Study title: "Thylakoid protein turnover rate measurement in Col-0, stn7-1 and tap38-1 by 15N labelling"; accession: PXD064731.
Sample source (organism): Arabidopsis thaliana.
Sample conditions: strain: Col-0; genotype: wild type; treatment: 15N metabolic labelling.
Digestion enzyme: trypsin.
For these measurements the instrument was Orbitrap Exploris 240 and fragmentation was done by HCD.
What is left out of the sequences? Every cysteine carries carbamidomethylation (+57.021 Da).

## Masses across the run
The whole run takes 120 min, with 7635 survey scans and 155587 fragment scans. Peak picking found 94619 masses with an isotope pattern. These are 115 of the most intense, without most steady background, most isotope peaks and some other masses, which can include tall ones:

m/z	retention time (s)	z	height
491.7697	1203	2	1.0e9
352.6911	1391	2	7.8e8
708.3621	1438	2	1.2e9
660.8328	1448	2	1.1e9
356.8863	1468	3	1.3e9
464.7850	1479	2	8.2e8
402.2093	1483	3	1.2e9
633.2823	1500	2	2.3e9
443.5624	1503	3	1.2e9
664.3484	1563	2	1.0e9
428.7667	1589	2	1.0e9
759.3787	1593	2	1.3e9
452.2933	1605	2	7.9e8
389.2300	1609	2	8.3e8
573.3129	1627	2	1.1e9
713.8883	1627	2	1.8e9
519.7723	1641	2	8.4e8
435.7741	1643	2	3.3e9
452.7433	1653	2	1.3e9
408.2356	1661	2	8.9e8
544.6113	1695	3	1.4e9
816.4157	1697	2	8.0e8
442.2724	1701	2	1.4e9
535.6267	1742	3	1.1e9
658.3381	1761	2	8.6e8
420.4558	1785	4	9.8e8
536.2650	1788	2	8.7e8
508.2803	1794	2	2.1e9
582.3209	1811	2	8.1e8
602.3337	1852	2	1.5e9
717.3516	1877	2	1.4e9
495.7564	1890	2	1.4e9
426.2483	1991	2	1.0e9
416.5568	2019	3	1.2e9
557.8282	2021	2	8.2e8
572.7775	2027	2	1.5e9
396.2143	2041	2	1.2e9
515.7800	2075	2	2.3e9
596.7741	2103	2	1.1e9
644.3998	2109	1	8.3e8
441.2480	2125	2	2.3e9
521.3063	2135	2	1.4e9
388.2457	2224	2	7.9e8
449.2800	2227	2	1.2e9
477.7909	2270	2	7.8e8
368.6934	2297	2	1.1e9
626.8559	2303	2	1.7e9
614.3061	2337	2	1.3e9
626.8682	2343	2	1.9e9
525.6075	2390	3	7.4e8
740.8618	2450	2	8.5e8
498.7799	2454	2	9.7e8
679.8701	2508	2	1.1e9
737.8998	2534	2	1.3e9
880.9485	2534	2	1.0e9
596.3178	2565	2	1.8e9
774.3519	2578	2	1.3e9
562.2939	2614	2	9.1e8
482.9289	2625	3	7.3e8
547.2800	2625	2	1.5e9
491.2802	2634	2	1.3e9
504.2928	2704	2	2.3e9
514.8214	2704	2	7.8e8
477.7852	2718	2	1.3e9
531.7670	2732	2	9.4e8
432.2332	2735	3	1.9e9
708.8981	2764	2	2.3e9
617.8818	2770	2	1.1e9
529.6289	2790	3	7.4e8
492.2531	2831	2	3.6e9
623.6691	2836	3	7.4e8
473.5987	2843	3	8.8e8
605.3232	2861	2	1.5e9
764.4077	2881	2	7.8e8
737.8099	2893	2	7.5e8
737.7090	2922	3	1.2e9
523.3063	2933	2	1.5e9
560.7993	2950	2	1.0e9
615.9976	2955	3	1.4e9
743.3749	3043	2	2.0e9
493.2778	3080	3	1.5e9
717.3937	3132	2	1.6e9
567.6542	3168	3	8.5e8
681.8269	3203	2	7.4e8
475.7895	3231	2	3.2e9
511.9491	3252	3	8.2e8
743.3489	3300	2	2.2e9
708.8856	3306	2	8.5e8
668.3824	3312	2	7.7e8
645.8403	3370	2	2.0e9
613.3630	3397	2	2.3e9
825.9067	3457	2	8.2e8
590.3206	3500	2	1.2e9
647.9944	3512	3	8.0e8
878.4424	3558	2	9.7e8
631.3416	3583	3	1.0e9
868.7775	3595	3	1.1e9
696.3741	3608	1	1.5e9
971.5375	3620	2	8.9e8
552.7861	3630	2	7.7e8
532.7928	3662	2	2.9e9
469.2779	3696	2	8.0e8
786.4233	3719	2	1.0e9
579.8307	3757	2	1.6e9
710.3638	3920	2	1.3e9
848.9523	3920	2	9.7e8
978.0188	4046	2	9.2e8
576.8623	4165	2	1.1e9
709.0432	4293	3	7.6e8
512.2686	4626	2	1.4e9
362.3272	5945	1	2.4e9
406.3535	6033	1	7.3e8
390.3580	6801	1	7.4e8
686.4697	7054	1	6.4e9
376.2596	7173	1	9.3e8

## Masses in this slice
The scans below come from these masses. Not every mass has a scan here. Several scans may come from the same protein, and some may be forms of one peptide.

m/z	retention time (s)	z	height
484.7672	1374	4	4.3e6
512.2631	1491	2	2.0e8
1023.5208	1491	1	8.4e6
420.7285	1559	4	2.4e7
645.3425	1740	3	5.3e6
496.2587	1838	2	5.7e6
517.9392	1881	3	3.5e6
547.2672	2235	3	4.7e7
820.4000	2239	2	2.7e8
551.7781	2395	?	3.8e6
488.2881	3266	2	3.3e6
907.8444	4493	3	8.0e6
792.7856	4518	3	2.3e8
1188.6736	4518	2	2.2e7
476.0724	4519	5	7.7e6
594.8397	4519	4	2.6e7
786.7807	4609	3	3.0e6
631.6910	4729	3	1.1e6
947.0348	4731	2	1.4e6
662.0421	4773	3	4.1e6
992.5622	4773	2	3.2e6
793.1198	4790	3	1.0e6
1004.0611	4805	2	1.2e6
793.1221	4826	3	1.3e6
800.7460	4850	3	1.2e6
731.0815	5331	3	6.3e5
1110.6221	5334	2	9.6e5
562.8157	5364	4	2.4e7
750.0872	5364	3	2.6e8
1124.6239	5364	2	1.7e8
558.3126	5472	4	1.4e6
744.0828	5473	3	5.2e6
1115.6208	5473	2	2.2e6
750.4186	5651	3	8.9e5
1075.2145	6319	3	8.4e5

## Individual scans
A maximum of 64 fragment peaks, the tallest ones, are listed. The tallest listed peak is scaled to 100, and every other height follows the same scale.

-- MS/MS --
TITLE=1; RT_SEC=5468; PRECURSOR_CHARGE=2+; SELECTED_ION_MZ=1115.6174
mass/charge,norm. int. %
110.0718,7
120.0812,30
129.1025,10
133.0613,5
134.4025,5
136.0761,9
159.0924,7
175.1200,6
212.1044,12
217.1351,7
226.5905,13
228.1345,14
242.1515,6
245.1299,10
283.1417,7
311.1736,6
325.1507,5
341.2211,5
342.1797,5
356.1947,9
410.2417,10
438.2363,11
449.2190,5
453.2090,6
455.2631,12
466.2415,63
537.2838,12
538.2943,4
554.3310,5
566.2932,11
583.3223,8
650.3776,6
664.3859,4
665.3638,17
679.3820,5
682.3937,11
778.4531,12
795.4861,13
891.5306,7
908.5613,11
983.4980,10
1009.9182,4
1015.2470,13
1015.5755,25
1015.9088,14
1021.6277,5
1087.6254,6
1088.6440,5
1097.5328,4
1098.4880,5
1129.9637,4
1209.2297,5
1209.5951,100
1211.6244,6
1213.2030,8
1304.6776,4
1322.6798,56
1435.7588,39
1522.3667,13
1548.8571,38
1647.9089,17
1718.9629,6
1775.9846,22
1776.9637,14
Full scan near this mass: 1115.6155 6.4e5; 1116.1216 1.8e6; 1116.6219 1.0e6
Peptide: GALNVGAVLILPEGFELAPPD[Dehydrated]R (0.85) / another sequence or form (0.15)
Source protein: Cytochrome f (petA, P56771)
Ion assignments:
120.0812	F immonium
175.1200	y1
228.1345	LN internal
242.1515	b3
341.2211	GAVL internal
342.1797	NVGA internal
356.1947	b4
438.2363	b5-17
449.2190	y4-17
455.2631	b5
466.2415	y4
537.2838	y5
566.2932	b7-17
583.3223	b7
650.3776	y6
664.3859	b8-18
665.3638	b8-17
682.3937	b8
778.4531	b9-17
795.4861	b9
891.5306	b10-17
908.5613	b10
983.4980	y9
1021.6277	b11
1209.5951	y11
1304.6776	y12-18
1322.6798	y12
1435.7588	y13
1548.8571	y14
1647.9089	y15
1718.9629	y16
1775.9846	y17

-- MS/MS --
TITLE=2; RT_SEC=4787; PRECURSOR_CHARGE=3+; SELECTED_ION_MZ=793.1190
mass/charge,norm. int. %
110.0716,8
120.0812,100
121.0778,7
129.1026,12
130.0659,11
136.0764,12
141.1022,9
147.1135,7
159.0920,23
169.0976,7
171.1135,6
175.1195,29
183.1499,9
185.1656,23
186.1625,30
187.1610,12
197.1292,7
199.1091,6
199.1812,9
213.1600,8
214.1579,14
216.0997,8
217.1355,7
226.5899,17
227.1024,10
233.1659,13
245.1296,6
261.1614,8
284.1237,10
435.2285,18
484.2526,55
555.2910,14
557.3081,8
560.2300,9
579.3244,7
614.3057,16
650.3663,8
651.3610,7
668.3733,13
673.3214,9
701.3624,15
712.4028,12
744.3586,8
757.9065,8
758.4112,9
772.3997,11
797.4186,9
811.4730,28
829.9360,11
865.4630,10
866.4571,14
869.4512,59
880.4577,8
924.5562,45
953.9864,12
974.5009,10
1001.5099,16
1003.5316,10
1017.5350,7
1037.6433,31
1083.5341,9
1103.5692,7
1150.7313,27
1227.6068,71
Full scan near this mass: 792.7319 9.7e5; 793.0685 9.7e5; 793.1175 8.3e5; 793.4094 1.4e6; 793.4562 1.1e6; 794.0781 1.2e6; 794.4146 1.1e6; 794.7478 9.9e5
Peptide: KGALN[Deamidated]VGAVLILPEGFELAPPDR (0.90)
Source protein: Cytochrome f (petA, P56771)
Ion assignments:
120.0812	b3-18^2
169.0976	b2-17
171.1135	AV internal
175.1195	y1
185.1656	VL-28 internal
199.1091	PE-28 internal
213.1600	VL internal
227.1024	PE internal
284.1237	PEG internal
484.2526	y4
555.2910	y5
614.3057	y11^2
650.3663	y6-18
668.3733	y6
673.3214	PEGFEL internal
712.4028	b8
797.4186	y7
811.4730	b9
924.5562	b10
1001.5099	y9
1037.6433	b11
1150.7313	b12
1227.6068	y11

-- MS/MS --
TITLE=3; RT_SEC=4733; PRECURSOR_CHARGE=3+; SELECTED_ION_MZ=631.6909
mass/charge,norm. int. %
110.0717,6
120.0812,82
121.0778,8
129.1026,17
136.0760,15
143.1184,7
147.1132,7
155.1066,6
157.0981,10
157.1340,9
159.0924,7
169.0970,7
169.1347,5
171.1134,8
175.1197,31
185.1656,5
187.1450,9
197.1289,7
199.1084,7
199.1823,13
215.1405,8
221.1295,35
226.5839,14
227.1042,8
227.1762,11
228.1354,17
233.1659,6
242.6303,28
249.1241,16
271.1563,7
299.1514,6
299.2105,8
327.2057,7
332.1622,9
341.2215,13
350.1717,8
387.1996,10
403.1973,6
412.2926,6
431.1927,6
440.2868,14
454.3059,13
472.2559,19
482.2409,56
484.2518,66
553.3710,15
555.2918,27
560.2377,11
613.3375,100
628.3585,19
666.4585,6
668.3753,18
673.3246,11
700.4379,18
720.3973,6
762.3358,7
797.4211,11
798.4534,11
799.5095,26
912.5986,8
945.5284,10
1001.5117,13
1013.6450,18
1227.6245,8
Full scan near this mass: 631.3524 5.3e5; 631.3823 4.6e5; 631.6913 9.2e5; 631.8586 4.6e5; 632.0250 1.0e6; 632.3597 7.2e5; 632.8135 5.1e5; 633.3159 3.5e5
Compared with scan 2, the neutral mass is about 484.28 Da lighter. Shared peaks include scan 2's y1, y4, y5, y6, y7 and y9. Shifted by that mass: that scan's b11 to 553.3710 (b6 here), b12 to 666.4585 (b7 here).
Peptide: VGAVLILPEGFELAPPDR (0.99)
Source protein: Cytochrome f (petA, P56771)
Ion assignments:
120.0812	F immonium
129.1026	a2
157.0981	b2
175.1197	y1
228.1354	b3
242.6303	y4^2
299.2105	a4
327.2057	b4
341.2215	GAVL internal
387.1996	y3
412.2926	a5
431.1927	PEGF internal
440.2868	b5
484.2518	y4
553.3710	b6
555.2918	y5
560.2377	PEGFE internal
666.4585	b7
668.3753	y6
673.3246	PEGFEL internal
797.4211	y7
1001.5117	y9

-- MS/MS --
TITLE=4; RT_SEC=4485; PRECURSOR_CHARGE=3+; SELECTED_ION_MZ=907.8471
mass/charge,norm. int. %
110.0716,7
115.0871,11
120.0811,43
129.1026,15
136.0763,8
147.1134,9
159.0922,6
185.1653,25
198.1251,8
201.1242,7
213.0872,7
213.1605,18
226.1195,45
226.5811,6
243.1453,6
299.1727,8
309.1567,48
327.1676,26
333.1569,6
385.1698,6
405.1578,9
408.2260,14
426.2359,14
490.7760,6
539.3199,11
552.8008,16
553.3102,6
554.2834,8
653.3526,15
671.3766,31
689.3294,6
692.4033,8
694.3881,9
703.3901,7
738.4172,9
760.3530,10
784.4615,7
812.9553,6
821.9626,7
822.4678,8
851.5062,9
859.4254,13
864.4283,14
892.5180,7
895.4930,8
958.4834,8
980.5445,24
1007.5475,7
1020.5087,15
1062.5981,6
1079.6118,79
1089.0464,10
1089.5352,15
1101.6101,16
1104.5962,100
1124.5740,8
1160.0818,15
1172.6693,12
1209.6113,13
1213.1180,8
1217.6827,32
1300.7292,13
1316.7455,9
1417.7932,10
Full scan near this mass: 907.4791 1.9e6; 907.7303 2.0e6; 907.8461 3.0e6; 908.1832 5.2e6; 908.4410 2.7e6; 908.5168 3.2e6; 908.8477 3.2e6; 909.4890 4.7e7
Peptide: LANKPVDIEVPQTVLPDTVFEAVVK (0.99)
Source protein: Cytochrome f (petA, P56771)
Ion assignments:
120.0811	F immonium
129.1026	y1-18
147.1134	y1
185.1653	VL-28 internal
198.1251	PQ-28 internal
201.1242	TV internal
213.0872	PD internal
213.1605	VL internal
226.1195	PQ internal
243.1453	NK internal
299.1727	b3
309.1567	PQT-18 internal
327.1676	PQT internal
426.2359	VPQT internal
490.7760	b9^2
539.3199	PQTVL internal
552.8008	y10^2
554.2834	PVDIE internal
653.3526	PVDIEV internal
692.4033	y6
694.3881	b13-18^2
703.3901	b13^2
738.4172	b7
812.9553	y15-18^2
821.9626	y15^2
822.4678	y15^2+i
851.5062	b8
892.5180	y8
980.5445	b9
1007.5475	y9
1079.6118	b10
1104.5962	y10
1217.6827	y11
1316.7455	y12
1417.7932	y13

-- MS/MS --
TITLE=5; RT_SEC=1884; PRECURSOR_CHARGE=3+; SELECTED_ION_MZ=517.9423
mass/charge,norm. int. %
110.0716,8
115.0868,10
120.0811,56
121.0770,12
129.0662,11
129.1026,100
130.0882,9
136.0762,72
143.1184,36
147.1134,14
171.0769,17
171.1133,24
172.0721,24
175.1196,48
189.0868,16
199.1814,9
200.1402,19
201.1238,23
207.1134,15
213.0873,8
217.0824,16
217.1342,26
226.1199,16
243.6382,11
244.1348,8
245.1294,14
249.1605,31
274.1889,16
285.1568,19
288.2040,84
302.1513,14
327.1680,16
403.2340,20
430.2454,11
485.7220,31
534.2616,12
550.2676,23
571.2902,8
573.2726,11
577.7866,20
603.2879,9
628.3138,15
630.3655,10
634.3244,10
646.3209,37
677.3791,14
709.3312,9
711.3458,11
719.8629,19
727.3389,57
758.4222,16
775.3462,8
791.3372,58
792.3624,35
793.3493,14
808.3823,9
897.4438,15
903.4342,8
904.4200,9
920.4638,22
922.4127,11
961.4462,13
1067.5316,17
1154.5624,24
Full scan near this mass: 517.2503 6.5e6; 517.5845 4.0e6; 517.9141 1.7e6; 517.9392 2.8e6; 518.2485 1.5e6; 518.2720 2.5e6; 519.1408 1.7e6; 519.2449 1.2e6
Peptide: IGNLSFQN[Deamidated]YRPNK (0.65) / IGNLSFQ[Deamidated]NYRPNK (0.25) / IGNLSFQNYRPN[Deamidated]K (0.05)
Too few site-determining ions to place the modification firmly.
Source protein: Cytochrome f (petA, P56771)
Ion assignments for the leading candidate:
120.0811	F immonium
129.1026	y1-18
130.0882	y1-17
136.0762	Y immonium
143.1184	a2
147.1134	y1
171.1133	b2
285.1568	b3
534.2616	y8^2
577.7866	y9^2
634.3244	y10^2
646.3209	b11^2
677.3791	y5
711.3458	y12-17^2
719.8629	y12^2
903.4342	y7-17
920.4638	y7
1067.5316	y8
1154.5624	y9

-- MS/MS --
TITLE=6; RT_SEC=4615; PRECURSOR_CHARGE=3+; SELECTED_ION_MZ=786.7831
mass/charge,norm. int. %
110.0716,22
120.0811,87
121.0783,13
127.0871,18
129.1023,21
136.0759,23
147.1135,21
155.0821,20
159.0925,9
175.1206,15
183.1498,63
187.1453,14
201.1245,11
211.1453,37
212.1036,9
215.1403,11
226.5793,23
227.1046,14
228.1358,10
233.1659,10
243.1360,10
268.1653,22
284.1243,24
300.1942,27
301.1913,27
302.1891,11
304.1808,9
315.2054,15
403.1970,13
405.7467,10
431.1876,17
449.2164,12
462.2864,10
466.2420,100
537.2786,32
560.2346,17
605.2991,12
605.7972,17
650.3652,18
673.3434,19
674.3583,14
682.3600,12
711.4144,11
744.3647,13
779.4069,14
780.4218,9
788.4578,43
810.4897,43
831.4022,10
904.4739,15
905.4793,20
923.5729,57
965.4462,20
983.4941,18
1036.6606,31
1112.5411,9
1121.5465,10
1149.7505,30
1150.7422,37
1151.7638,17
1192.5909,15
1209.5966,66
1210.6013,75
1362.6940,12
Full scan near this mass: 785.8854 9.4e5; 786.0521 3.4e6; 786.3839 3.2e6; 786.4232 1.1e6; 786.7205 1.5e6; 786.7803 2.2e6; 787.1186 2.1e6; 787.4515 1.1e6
Compared with scan 1, the neutral mass is about 128.11 Da heavier. The peaks in common include that scan's y1, y4, y5, y6, y9 and y11. Shifted by that mass: scan 1's b7 to 711.4144 (b8 here), b8 to 810.4897 (b9 here), b9 to 923.5729 (b10 here), b10 to 1036.6606 (b11 here), b11 to 1149.7505 (b12 here).
Peptide: KGALNVGAVLILPEGFELAPPD[Dehydrated]R (0.85) / another sequence or form (0.15)
Source protein: Cytochrome f (petA, P56771)
Ion assignments:
120.0811	b3-18^2
175.1206	y1
228.1358	VGA internal
284.1243	PEG internal
405.7467	b9^2
449.2164	y4-17
462.2864	b10^2
466.2420	y4
537.2786	y5
560.2346	PEGFE internal
605.2991	y11^2
605.7972	y11^2+i
650.3652	y6
711.4144	b8
779.4069	y7
810.4897	b9
923.5729	b10
983.4941	y9
1036.6606	b11
1112.5411	y10
1149.7505	b12
1209.5966	y11
1210.6013	y11+i

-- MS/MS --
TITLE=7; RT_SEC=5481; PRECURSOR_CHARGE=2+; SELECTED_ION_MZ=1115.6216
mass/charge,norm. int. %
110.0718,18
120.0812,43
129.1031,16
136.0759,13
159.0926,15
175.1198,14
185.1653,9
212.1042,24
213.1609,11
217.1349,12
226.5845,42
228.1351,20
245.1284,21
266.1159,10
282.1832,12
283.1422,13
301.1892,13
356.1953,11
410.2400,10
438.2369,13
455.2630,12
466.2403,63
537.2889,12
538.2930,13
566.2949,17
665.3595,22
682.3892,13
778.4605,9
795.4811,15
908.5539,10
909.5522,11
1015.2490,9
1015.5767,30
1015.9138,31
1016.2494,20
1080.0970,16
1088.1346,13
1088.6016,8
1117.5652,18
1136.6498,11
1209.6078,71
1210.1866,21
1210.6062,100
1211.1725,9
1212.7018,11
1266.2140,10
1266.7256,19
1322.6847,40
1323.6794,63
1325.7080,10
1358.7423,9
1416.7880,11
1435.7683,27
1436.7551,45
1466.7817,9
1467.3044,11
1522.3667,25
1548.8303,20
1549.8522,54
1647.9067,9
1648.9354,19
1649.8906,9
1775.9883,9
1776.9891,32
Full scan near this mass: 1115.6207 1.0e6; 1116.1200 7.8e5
Peptide: GALNVGAVLILPEGFELAPPD[Dehydrated]R (0.40) / another sequence or form (0.60)
Source protein: Cytochrome f (petA, P56771), if the peptide is right
Ion assignments:
120.0812	F immonium
175.1198	y1
228.1351	VGA internal
282.1832	LAP internal
356.1953	b4
438.2369	b5-17
455.2630	b5
466.2403	y4
566.2949	b7-17
665.3595	b8-17
682.3892	b8
778.4605	b9-17
795.4811	b9
908.5539	b10
909.5522	b10+i
1209.6078	y11
1210.6062	y11+i
1322.6847	y12
1323.6794	y12+i
1435.7683	y13
1548.8303	y14
1647.9067	y15
1775.9883	y17

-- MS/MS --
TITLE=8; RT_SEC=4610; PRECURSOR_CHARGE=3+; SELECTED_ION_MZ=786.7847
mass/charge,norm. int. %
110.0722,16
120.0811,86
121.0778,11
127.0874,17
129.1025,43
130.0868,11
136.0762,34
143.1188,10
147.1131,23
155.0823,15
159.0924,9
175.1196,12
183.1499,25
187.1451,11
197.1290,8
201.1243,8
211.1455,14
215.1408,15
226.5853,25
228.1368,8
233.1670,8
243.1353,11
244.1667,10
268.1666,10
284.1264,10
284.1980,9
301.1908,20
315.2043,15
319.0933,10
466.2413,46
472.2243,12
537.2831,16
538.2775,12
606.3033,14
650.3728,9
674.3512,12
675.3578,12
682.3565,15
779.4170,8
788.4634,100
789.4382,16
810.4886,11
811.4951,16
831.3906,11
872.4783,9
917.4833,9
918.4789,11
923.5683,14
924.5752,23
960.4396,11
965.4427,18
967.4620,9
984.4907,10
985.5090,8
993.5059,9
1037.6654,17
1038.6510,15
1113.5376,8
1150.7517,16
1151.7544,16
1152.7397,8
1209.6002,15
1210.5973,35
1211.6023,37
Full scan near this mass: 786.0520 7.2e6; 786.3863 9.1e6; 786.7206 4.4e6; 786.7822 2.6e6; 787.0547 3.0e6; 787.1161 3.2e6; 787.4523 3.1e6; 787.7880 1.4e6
Peptide: KGALNVGAVLILPEGFELAPPD[Dehydrated]R (0.40) / another sequence or form (0.60)
Source protein: Cytochrome f (petA, P56771), if the peptide is right
Ion assignments:
120.0811	b3-18^2
175.1196	y1
466.2413	y4
537.2831	y5
650.3728	y6
779.4170	y7
810.4886	b9
923.5683	b10
1209.6002	y11

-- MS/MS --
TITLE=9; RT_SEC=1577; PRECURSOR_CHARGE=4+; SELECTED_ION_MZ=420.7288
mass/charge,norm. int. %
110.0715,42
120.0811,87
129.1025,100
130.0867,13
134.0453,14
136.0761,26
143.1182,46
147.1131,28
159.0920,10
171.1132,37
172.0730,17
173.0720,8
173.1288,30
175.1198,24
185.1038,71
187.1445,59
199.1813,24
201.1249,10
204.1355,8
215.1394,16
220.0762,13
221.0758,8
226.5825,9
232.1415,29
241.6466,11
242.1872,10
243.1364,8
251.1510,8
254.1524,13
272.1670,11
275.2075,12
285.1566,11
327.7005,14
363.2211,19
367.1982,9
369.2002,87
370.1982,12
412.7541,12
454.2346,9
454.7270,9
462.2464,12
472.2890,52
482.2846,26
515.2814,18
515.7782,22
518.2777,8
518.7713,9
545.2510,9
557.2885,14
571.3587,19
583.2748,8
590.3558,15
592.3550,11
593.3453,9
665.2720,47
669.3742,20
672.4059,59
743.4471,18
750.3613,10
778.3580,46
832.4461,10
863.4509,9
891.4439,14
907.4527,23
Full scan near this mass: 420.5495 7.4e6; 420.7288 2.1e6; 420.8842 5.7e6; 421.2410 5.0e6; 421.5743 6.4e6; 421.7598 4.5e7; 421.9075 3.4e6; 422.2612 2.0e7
Peptide: IGNLSFQNYRPN[Deamidated]KK (0.15) / IGNLSFQ[Deamidated]NYRPNKK (0.10) / IGNLSFQN[Deamidated]YRPNKK (0.05) / another sequence or form (0.70)
Too few site-determining ions to place the modification firmly.
Source protein: Cytochrome f (petA, P56771), if the peptide is right
Ion assignments for the leading candidate:
120.0811	F immonium
129.1025	y1-18
130.0867	y1-17
136.0761	Y immonium
143.1182	a2
147.1131	y1
171.1132	b2
275.2075	y2
285.1566	b3

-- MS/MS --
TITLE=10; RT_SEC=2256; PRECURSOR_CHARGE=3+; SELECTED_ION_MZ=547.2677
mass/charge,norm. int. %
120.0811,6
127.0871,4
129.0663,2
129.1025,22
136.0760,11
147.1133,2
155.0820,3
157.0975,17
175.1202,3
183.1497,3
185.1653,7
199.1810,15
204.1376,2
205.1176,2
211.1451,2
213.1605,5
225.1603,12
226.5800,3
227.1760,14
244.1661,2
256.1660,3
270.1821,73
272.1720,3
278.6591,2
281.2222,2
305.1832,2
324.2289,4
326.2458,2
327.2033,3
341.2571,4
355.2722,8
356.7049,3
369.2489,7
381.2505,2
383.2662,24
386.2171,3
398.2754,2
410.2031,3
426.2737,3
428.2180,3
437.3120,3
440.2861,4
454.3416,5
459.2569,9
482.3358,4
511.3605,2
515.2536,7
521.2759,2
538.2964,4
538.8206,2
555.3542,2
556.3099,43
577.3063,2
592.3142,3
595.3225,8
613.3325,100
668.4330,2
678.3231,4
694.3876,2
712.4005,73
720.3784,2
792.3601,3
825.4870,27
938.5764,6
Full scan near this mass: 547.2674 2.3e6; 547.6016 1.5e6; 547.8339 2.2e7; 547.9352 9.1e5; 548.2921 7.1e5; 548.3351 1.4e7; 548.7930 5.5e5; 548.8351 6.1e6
Peptide: YPIFAQQNYENPR (0.90)
Source protein: Cytochrome f (petA, P56771)
Ion assignments:
120.0811	F immonium
136.0760	Y immonium
175.1202	y1
272.1720	y2
386.2171	y3
515.2536	y4
521.2759	b4
592.3142	b5
678.3231	y5
720.3784	b6
792.3601	y6

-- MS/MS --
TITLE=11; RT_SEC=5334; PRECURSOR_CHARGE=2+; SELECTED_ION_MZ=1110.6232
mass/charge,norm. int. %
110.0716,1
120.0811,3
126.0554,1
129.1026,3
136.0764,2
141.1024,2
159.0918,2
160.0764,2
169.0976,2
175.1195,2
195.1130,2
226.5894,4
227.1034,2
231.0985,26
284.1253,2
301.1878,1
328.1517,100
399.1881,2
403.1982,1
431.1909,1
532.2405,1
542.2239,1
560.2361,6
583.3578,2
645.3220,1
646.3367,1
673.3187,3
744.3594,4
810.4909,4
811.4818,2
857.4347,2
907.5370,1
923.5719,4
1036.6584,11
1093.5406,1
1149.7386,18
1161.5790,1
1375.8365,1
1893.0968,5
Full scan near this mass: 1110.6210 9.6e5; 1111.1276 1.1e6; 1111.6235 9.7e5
Relative to scan 6, the neutral mass is about 138.10 Da lighter. The peaks in common include scan 6's b9, b10, b11 and b12. Moved by the same mass: scan 6's y4 to 328.1517 (y3 here), y5 to 399.1881 (y4 here).
Peptide: KGALNVGAVLILPEGFELAPPD (0.90)
Source protein: Cytochrome f (petA, P56771)
Ion assignments:
120.0811	F immonium
169.0976	b2-17
195.1130	PP internal
227.1034	PE internal
231.0985	y2
284.1253	PEG internal
328.1517	y3
399.1881	y4
431.1909	PEGF internal
560.2361	PEGFE internal
583.3578	b6
673.3187	PEGFEL internal
810.4909	b9
923.5719	b10
1036.6584	b11
1149.7386	b12
1375.8365	b14
1893.0968	b19

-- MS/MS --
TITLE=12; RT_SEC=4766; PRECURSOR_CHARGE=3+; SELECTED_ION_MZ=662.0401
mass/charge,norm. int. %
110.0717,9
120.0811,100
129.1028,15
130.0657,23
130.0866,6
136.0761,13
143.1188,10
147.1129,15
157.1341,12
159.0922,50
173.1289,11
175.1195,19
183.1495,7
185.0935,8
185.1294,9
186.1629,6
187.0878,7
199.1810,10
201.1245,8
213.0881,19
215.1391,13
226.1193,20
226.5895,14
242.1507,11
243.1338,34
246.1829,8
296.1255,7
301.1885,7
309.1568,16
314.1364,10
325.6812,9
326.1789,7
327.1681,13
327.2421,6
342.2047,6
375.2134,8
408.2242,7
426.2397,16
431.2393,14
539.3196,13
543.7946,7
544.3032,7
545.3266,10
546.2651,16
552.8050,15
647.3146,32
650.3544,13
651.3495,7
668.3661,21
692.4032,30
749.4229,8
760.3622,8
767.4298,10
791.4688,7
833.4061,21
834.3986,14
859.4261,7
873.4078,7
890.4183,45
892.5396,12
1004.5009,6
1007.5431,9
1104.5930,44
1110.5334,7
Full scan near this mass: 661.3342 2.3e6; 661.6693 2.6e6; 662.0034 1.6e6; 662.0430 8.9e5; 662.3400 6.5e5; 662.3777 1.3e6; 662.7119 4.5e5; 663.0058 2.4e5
Compared with scan 4, this peptide measures about 737.42 Da lighter. Shared peaks include that scan's y1, y6, y9, y10 and y10^2.
Peptide: IEVPQTVLPDTVFEAVVK (0.99)
Source protein: Cytochrome f (petA, P56771)
Ion assignments:
120.0811	F immonium
129.1028	y1-18
130.0866	y1-17
147.1129	y1
173.1289	y3^2
215.1391	a2
243.1338	b2
246.1829	y2
296.1255	PDT-18 internal
309.1568	PQT-18 internal
314.1364	PDT internal
327.1681	PQT internal
327.2421	y3-18
342.2047	b3
539.3196	PQTVL internal
543.7946	y10-18^2
545.3266	y5
552.8050	y10^2
650.3544	b6-18
668.3661	b6
692.4032	y6
749.4229	b7-18
767.4298	b7
791.4688	y7
1007.5431	y9
1104.5930	y10

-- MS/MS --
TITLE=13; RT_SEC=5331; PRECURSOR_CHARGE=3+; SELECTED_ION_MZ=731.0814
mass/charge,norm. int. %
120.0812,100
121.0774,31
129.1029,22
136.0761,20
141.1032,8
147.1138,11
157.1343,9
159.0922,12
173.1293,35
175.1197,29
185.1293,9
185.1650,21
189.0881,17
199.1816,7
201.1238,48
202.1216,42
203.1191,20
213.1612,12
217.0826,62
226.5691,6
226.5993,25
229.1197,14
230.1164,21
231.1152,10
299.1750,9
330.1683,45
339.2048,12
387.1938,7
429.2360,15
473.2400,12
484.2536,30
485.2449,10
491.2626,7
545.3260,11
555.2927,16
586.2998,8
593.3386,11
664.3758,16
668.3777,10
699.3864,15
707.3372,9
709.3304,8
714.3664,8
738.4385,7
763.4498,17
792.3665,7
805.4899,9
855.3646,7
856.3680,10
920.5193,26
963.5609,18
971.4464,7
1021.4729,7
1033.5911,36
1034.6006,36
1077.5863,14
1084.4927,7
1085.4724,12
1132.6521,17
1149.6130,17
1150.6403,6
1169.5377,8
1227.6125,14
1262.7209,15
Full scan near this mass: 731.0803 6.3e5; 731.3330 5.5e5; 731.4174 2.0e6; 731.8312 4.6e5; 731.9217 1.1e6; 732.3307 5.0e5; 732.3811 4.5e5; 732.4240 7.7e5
Against scan 3, the neutral mass is about 298.17 Da heavier. The peaks in common include that scan's y1, y3, y4, y5 and y6.
Peptide: ALNVGAVLILPEGFELAPPDR (0.80) / another sequence or form (0.20)
Source protein: Cytochrome f (petA, P56771), if the peptide is right
Ion assignments:
120.0812	F immonium
157.1343	a2
175.1197	y1
185.1293	b2
299.1750	b3
387.1938	y3
484.2536	y4
555.2927	y5
668.3777	y6
1227.6125	y11

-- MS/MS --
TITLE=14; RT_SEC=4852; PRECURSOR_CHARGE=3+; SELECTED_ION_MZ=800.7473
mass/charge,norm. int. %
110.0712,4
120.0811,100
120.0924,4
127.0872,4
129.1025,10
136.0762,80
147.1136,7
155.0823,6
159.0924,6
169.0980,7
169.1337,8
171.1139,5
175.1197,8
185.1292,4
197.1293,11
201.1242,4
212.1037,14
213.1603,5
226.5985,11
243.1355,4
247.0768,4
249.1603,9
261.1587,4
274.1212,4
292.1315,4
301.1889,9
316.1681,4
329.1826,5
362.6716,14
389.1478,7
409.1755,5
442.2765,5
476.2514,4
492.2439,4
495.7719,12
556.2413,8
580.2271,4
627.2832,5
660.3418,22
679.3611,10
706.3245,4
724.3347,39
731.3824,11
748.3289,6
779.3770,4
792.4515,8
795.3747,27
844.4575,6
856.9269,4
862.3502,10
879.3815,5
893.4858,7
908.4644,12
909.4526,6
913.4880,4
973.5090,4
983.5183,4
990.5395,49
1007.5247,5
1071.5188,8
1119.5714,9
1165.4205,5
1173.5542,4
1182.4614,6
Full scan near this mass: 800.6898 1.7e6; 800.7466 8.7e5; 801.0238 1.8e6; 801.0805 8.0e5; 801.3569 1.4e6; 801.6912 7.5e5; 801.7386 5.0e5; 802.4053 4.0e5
Peptide: ASAVFISSFEELEPTLNYNLR (0.90)
Source protein: Flavonol-3-O-rhamnosyltransferase (UGT78D1, Q9S9P6)
Ion assignments:
120.0811	F immonium
136.0762	Y immonium
171.1139	AV internal
175.1197	y1
201.1242	IS internal
212.1037	b3-18
243.1355	EL internal
261.1587	FI internal
301.1889	a4
329.1826	b4
476.2514	b5
492.2439	TLNY internal
495.7719	y8^2
679.3611	y5
893.4858	y7
973.5090	y8-17
990.5395	y8
1119.5714	y9
Probable second peptide in the scan: QYNLDNMMDGFYIAPAFM[Oxidation]DK (3+, m/z 800.69): y1 147.1136, b2 292.1315, y3 409.1755, y4 556.2413, y5 627.2832, y6 724.3347, b6 748.3289, y7 795.3747, y9 1071.5188, b10 1182.4614

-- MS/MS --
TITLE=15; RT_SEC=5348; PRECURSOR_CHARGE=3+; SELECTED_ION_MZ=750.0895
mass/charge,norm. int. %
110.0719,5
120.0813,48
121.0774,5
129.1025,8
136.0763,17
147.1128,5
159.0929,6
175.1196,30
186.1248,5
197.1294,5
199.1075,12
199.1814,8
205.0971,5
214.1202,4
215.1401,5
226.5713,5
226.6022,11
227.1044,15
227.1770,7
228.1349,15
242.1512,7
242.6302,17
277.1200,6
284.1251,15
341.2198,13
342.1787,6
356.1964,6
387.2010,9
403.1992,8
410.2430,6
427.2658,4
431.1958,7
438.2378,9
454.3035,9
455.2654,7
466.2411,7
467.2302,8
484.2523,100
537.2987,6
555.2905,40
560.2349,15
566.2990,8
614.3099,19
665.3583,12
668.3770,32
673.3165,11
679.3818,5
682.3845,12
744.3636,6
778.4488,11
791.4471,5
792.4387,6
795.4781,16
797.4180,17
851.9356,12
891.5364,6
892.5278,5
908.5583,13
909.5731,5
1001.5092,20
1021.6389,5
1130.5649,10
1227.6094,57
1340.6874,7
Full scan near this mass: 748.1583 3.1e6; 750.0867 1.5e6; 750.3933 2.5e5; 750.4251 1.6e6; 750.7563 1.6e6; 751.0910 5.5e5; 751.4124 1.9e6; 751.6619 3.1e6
Relative to scan 1, this peptide measures about 18.03 Da heavier. The peaks in common include that scan's b3, b4, b5, b8, b9, b10, b11 and y1. Moved by the same mass: scan 1's y9 to 1001.5092, y11 to 1227.6094, y12 to 1340.6874.
Peptide: GALNVGAVLILPEGFELAPPDR (0.99)
Source protein: Cytochrome f (petA, P56771)
Ion assignments:
120.0813	F immonium
175.1196	y1
186.1248	NV-28 internal
199.1075	PE-28 internal
199.1814	LI-28 internal
205.0971	GF internal
214.1202	NV internal
227.1044	PE internal
227.1770	LI internal
228.1349	LN internal
242.1512	b3
242.6302	y4^2
277.1200	FE internal
284.1251	PEG internal
341.2198	GAVL internal
342.1787	NVGA internal
356.1964	b4
387.2010	y3
427.2658	a5
431.1958	PEGF internal
438.2378	b5-17
455.2654	b5
466.2411	y4-18
467.2302	y4-17
484.2523	y4
555.2905	y5
560.2349	PEGFE internal
566.2990	b7-17
614.3099	y11^2
665.3583	b8-17
668.3770	y6
682.3845	b8
778.4488	b9-17
795.4781	b9
797.4180	y7
891.5364	b10-17
908.5583	b10
1001.5092	y9
1021.6389	b11
1130.5649	y10
1227.6094	y11
1340.6874	y12

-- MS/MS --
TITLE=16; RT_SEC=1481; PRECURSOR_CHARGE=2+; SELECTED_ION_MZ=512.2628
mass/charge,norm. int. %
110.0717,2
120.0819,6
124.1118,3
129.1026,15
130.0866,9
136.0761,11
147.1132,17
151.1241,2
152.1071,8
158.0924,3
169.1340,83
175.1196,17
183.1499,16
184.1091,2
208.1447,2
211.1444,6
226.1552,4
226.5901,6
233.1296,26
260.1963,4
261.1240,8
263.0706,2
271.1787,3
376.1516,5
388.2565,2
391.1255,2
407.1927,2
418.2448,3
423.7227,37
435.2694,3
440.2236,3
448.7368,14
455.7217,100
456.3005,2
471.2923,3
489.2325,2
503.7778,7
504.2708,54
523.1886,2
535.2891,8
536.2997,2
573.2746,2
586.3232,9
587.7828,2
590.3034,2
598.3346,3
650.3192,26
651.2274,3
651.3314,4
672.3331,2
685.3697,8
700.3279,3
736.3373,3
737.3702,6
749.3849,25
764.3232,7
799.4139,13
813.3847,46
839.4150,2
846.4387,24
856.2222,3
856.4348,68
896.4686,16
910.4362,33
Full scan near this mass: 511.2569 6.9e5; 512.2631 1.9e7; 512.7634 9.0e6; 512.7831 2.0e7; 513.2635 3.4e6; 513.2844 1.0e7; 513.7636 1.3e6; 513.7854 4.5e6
Peptide: IPYDM[Oxidation]QLK (0.99)
Source protein: Cytochrome f (petA, P56771)
Ion assignments:
129.1026	y1-18
130.0866	y1-17
136.0761	Y immonium
147.1132	y1
183.1499	a2
211.1444	b2
260.1963	y2
376.1516	PYD internal
388.2565	y3
407.1927	y6^2
423.7227	y7-64^2
455.7217	y7^2
471.2923	y4-64
489.2325	b4
523.1886	PYDM[Oxidation] internal
535.2891	y4
586.3232	y5-64
650.3192	y5
700.3279	b6-64
736.3373	a6
749.3849	y6-64
764.3232	b6
813.3847	y6
846.4387	y7-64
910.4362	y7

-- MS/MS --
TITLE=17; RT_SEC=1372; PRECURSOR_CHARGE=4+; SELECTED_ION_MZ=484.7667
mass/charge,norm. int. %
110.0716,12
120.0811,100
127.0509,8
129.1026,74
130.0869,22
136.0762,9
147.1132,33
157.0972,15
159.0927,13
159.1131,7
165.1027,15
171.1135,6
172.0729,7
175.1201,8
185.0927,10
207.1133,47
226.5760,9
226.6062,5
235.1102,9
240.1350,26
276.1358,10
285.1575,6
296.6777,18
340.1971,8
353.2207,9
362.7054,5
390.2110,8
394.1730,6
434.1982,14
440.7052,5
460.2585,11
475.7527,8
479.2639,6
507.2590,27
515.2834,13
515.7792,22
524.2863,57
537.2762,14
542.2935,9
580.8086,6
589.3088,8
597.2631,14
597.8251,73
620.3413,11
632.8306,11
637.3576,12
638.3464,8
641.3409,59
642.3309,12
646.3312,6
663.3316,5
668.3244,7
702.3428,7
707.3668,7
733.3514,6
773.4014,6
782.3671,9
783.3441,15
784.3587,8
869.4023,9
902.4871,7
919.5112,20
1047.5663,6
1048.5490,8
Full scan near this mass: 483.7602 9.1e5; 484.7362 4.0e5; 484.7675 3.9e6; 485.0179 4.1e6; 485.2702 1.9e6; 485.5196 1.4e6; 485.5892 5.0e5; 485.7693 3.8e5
Peptide: EKIGNLSFQNYRPNKK (0.90)
Source protein: Cytochrome f (petA, P56771)
Ion assignments:
120.0811	F immonium
129.1026	y1-18
130.0869	y1-17
136.0762	Y immonium
147.1132	y1
171.1135	IG internal
172.0729	GN internal
240.1350	b2-18
276.1358	FQ internal
285.1575	IGN internal
340.1971	PNK internal
353.2207	b3-18
362.7054	b7-18^2
460.2585	y7^2
515.7792	y8-17^2
524.2863	y8^2
542.2935	b5
589.3088	y9-17^2
597.8251	y9^2
632.8306	y10-17^2
637.3576	b6-18
638.3464	b6-17
641.3409	y10^2
902.4871	y7-17
919.5112	y7
1047.5663	y8

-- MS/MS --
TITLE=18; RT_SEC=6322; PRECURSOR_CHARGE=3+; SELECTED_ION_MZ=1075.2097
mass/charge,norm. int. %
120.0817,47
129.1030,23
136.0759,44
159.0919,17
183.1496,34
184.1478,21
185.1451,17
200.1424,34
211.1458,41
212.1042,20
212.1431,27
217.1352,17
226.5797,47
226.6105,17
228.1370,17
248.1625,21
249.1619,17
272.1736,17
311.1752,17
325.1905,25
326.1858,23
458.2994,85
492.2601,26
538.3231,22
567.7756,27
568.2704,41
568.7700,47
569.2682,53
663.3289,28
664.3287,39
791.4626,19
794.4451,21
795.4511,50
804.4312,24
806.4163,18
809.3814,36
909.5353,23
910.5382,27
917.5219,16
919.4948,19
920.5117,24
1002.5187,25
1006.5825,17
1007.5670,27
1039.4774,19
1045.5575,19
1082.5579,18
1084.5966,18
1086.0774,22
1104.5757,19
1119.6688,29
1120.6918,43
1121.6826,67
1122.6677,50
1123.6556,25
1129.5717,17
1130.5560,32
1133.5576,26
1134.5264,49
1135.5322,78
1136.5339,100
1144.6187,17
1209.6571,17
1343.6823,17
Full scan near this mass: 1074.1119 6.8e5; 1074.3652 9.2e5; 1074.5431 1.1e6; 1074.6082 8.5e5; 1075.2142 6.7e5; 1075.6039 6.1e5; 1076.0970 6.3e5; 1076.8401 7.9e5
Peptide: VHDVSDGVPEGTMLGNPLEMVELFLEAAPR with an M+1 precursor (0.55) / INHFFYGHMDGLQIQEFKLVTREICK (0.10) / another sequence or form (0.35)
Different peptides fit this precursor.
Source protein: Flavonol-3-O-rhamnosyltransferase (UGT78D1, Q9S9P6), if the peptide is right
Ion assignments for the leading candidate:
120.0817	F immonium
272.1736	y2
326.1858	y3-17
809.3814	b8
1045.5575	y9
1144.6187	y10

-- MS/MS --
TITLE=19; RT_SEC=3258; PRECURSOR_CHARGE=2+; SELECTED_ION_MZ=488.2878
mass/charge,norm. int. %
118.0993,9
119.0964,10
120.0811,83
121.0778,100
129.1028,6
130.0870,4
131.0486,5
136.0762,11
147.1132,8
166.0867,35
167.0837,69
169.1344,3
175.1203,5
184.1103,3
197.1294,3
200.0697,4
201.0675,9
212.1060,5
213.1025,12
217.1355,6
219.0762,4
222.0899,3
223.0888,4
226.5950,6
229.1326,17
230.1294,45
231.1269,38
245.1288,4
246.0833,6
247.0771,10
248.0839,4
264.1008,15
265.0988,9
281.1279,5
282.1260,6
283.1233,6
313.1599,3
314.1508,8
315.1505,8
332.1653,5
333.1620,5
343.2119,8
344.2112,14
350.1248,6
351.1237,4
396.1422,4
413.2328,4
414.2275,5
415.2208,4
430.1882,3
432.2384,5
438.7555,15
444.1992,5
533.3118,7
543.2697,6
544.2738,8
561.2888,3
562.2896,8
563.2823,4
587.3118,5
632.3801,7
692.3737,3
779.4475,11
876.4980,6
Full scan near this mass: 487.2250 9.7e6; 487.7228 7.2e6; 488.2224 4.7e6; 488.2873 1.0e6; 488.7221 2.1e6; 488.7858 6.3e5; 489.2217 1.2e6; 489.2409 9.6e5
Peptide: VPFVWSLK (0.99)
Source protein: Flavonol-3-O-rhamnosyltransferase (UGT78D1, Q9S9P6) (or a close relative)
Ion assignments:
120.0811	F immonium
129.1028	y1-18
130.0870	y1-17
147.1132	y1
169.1344	a2
197.1294	b2
438.7555	y7^2
533.3118	y4
632.3801	y5
779.4475	y6
876.4980	y7

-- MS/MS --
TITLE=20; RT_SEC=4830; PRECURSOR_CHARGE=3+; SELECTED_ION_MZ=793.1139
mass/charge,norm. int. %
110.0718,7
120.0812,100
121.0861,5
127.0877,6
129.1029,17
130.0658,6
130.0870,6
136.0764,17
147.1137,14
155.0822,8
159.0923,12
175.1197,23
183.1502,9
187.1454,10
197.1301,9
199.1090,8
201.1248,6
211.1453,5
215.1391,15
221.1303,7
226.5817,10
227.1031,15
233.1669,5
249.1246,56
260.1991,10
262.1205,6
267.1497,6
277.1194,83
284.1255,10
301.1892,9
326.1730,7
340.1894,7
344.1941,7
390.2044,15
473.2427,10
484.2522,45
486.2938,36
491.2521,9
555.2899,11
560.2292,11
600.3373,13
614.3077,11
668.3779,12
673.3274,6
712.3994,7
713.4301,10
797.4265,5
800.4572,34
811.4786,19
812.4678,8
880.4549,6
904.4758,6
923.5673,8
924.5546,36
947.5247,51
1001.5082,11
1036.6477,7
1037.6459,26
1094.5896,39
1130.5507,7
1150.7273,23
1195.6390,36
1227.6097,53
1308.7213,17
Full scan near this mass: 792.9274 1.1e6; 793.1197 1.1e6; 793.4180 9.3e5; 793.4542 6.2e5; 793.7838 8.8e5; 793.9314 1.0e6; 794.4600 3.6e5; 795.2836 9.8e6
Same precursor as scan 2. Recurring here: that scan's y1, y4, y5, y6, y7, y9, y11 and y11^2.
Peptide: KGALN[Deamidated]VGAVLILPEGFELAPPDR (0.85) / another sequence or form (0.15)
Source protein: Cytochrome f (petA, P56771)
Ion assignments:
120.0812	F immonium
121.0861	F immonium+i
175.1197	y1
183.1502	LP-28 internal
199.1090	PE-28 internal
211.1453	LP internal
227.1031	PE internal
249.1246	FE-28 internal
277.1194	FE internal
284.1255	PEG internal
326.1730	y6-17^2
340.1894	LPE internal
390.2044	y7-18^2
484.2522	y4
555.2899	y5
614.3077	y11^2
668.3779	y6
712.3994	b8
797.4265	y7
811.4786	b9
924.5546	b10
947.5247	b19^2
1001.5082	y9
1037.6459	b11
1130.5507	y10
1150.7273	b12
1227.6097	y11

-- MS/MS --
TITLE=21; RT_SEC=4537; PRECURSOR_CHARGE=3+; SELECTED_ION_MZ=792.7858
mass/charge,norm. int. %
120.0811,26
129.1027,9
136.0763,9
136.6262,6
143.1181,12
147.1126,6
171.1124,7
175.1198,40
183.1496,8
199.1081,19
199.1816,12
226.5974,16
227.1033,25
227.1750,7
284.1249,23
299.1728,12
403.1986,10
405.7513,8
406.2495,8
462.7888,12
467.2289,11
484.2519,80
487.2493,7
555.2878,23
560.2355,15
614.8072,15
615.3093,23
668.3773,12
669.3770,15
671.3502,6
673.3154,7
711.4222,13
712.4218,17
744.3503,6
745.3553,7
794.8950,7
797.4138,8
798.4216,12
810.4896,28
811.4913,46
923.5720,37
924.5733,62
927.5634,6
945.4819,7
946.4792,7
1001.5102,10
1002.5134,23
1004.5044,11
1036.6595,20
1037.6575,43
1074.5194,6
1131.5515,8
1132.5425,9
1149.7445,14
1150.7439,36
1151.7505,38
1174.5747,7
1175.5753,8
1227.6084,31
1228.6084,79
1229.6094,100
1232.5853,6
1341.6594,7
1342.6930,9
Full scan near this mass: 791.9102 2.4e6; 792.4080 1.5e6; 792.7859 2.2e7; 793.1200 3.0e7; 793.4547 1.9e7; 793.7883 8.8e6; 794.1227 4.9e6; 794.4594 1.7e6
Relative to scan 20, this peptide measures about 0.98 Da lighter. Recurring here: scan 20's y1, y4, y5, y6, y7, y9 and y11. Moved by the same mass: scan 20's b8 to 711.4222, b9 to 810.4896, b10 to 923.5720, b11 to 1036.6595, b12 to 1149.7445.
Peptide: KGALNVGAVLILPEGFELAPPDR (0.99)
Source protein: Cytochrome f (petA, P56771)
Ion assignments:
120.0811	b3-18^2
175.1198	y1
284.1249	PEG internal
299.1728	ALN internal
405.7513	b9^2
467.2289	y4-17
484.2519	y4
555.2878	y5
560.2355	PEGFE internal
668.3773	y6
711.4222	b8
797.4138	y7
810.4896	b9
923.5720	b10
1001.5102	y9
1036.6595	b11
1149.7445	b12
1227.6084	y11

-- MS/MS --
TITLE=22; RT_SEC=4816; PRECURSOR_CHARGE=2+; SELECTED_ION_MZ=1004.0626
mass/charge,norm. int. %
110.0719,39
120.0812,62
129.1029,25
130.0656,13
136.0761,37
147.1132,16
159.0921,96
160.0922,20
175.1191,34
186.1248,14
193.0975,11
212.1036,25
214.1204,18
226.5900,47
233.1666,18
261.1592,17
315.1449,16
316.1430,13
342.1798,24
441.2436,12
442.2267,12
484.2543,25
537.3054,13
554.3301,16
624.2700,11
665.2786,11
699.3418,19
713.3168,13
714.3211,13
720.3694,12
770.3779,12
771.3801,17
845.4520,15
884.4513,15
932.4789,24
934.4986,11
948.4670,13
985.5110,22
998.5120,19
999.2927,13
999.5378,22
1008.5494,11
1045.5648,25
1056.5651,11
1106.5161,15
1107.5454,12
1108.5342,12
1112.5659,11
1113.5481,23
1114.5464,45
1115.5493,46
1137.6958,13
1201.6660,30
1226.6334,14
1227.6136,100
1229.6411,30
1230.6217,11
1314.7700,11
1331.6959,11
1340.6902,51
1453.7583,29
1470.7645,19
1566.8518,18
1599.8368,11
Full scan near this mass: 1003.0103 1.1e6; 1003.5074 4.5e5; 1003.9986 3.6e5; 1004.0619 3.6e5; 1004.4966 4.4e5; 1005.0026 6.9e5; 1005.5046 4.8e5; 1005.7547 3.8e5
Compared with scan 15, the neutral mass is about 241.14 Da lighter. Recurring here: scan 15's y1, y4, y11 and y12. Shifted by that mass: that scan's b8 to 441.2436 (b5 here), b9 to 554.3301 (b6 here).
Peptide: NVGAVLILPEGFELAPPDR (0.85) / another sequence or form (0.15)
Source protein: Cytochrome f (petA, P56771)
Ion assignments:
120.0812	F immonium
175.1191	y1
186.1248	a2
214.1204	b2
342.1798	b4
441.2436	b5
484.2543	y4
537.3054	b6-17
554.3301	b6
1227.6136	y11
1340.6902	y12
1453.7583	y13
1566.8518	y14

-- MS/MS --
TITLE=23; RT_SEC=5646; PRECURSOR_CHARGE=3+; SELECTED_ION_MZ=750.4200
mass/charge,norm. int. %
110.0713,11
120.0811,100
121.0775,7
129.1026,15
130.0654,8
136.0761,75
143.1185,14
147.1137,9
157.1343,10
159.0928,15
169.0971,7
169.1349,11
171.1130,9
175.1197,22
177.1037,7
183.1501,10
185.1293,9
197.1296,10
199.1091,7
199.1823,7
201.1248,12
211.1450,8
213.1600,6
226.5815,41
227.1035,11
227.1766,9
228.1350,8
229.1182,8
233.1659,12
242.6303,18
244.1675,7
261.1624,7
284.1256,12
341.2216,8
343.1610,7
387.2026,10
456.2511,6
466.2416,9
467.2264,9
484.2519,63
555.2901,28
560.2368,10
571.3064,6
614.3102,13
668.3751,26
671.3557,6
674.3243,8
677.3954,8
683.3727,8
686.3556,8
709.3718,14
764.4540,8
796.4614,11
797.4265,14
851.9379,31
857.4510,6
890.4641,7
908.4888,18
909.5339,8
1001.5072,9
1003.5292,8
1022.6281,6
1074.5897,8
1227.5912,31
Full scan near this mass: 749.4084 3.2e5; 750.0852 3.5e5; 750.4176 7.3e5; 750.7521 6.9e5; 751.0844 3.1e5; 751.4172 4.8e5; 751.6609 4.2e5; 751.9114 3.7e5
Compared with scan 15, the neutral mass is about 0.99 Da heavier. Recurring here: that scan's y4, y4^2, y5, y6, y7, y9, y11 and y11^2. Shifted by that mass: that scan's b5 to 456.2511, b8 to 683.3727, b9 to 796.4614, b10 to 909.5339, b11 to 1022.6281.
Peptide: GALN[Deamidated]VGAVLILPEGFELAPPDR (0.90)
Source protein: Cytochrome f (petA, P56771)
Ion assignments:
120.0811	F immonium
143.1185	AV-28 internal
157.1343	AL-28 internal
169.0971	AP internal
171.1130	AV internal
175.1197	y1
183.1501	LP-28 internal
185.1293	AL internal
199.1091	PE-28 internal
199.1823	LI-28 internal
201.1248	LN[Deamidated]-28 internal
211.1450	LP internal
213.1600	VL internal
227.1035	PE internal
227.1766	LI internal
228.1350	VGA internal
229.1182	LN[Deamidated] internal
242.6303	y4^2
284.1256	PEG internal
341.2216	GAVL internal
343.1610	N[Deamidated]VGA internal
387.2026	y3
456.2511	b5
466.2416	y4-18
467.2264	y4-17
484.2519	y4
555.2901	y5
560.2368	PEGFE internal
614.3102	y11^2
668.3751	y6
683.3727	b8
796.4614	b9
797.4265	y7
909.5339	b10
1001.5072	y9
1022.6281	b11
1227.5912	y11

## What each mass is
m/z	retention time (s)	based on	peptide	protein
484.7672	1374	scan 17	EKIGNLSFQNYRPNKK	petA
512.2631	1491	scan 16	IPYDM[Oxidation]QLK	petA
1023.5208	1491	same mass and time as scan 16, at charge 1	IPYDM[Oxidation]QLK	petA
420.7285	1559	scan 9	IGNLSFQNYRPN[Deamidated]KK (only a guess)	petA, if the peptide is right
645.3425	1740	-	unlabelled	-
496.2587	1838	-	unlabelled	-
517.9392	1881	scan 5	IGNLSFQN[Deamidated]YRPNK (site uncertain)	petA
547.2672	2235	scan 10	YPIFAQQNYENPR	petA
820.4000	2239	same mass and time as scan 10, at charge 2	YPIFAQQNYENPR	petA
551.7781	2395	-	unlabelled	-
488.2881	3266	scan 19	VPFVWSLK	UGT78D1 (or a close relative)
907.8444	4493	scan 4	LANKPVDIEVPQTVLPDTVFEAVVK	petA
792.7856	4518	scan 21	KGALNVGAVLILPEGFELAPPDR	petA
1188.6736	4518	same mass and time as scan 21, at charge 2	KGALNVGAVLILPEGFELAPPDR	petA
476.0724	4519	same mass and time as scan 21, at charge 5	KGALNVGAVLILPEGFELAPPDR	petA
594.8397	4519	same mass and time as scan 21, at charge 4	KGALNVGAVLILPEGFELAPPDR	petA
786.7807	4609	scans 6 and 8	KGALNVGAVLILPEGFELAPPD[Dehydrated]R	petA
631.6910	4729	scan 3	VGAVLILPEGFELAPPDR	petA
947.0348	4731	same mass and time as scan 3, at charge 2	VGAVLILPEGFELAPPDR	petA
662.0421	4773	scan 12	IEVPQTVLPDTVFEAVVK	petA
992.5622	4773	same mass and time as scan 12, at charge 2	IEVPQTVLPDTVFEAVVK	petA
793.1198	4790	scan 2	KGALN[Deamidated]VGAVLILPEGFELAPPDR	petA
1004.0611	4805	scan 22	NVGAVLILPEGFELAPPDR	petA
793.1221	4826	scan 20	KGALN[Deamidated]VGAVLILPEGFELAPPDR	petA
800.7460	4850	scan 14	ASAVFISSFEELEPTLNYNLR	UGT78D1
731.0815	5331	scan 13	ALNVGAVLILPEGFELAPPDR (uncertain)	petA, if the peptide is right
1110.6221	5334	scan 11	KGALNVGAVLILPEGFELAPPD	petA
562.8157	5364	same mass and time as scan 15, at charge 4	GALNVGAVLILPEGFELAPPDR	petA
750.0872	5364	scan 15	GALNVGAVLILPEGFELAPPDR	petA
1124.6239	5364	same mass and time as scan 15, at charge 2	GALNVGAVLILPEGFELAPPDR	petA
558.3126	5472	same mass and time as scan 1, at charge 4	GALNVGAVLILPEGFELAPPD[Dehydrated]R	petA
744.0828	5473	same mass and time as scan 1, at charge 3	GALNVGAVLILPEGFELAPPD[Dehydrated]R	petA
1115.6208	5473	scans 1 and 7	GALNVGAVLILPEGFELAPPD[Dehydrated]R	petA
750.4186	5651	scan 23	GALN[Deamidated]VGAVLILPEGFELAPPDR	petA
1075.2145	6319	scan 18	VHDVSDGVPEGTMLGNPLEMVELFLEAAPR with an M+1 precursor (uncertain)	UGT78D1, if the peptide is right

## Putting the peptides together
- Scans 1, 2, 3, 4, 5, 6, 10, 11, 12, 15, 16, 17, 20, 21, 22 and 23: 11 peptides of Cytochrome f (petA, P56771). These scans cover residues 36-48, 61-93, 101-123 and 130-145 of its 320 residues. Scans 7, 8, 9 and 13 may belong here too.
- Scans 14 and 19: 2 peptides of Flavonol-3-O-rhamnosyltransferase (UGT78D1, Q9S9P6). These scans cover residues 212-232 and 301-308 of its 453 residues. 1 of the peptides could also come from a close relative. Scan 18 may belong here too.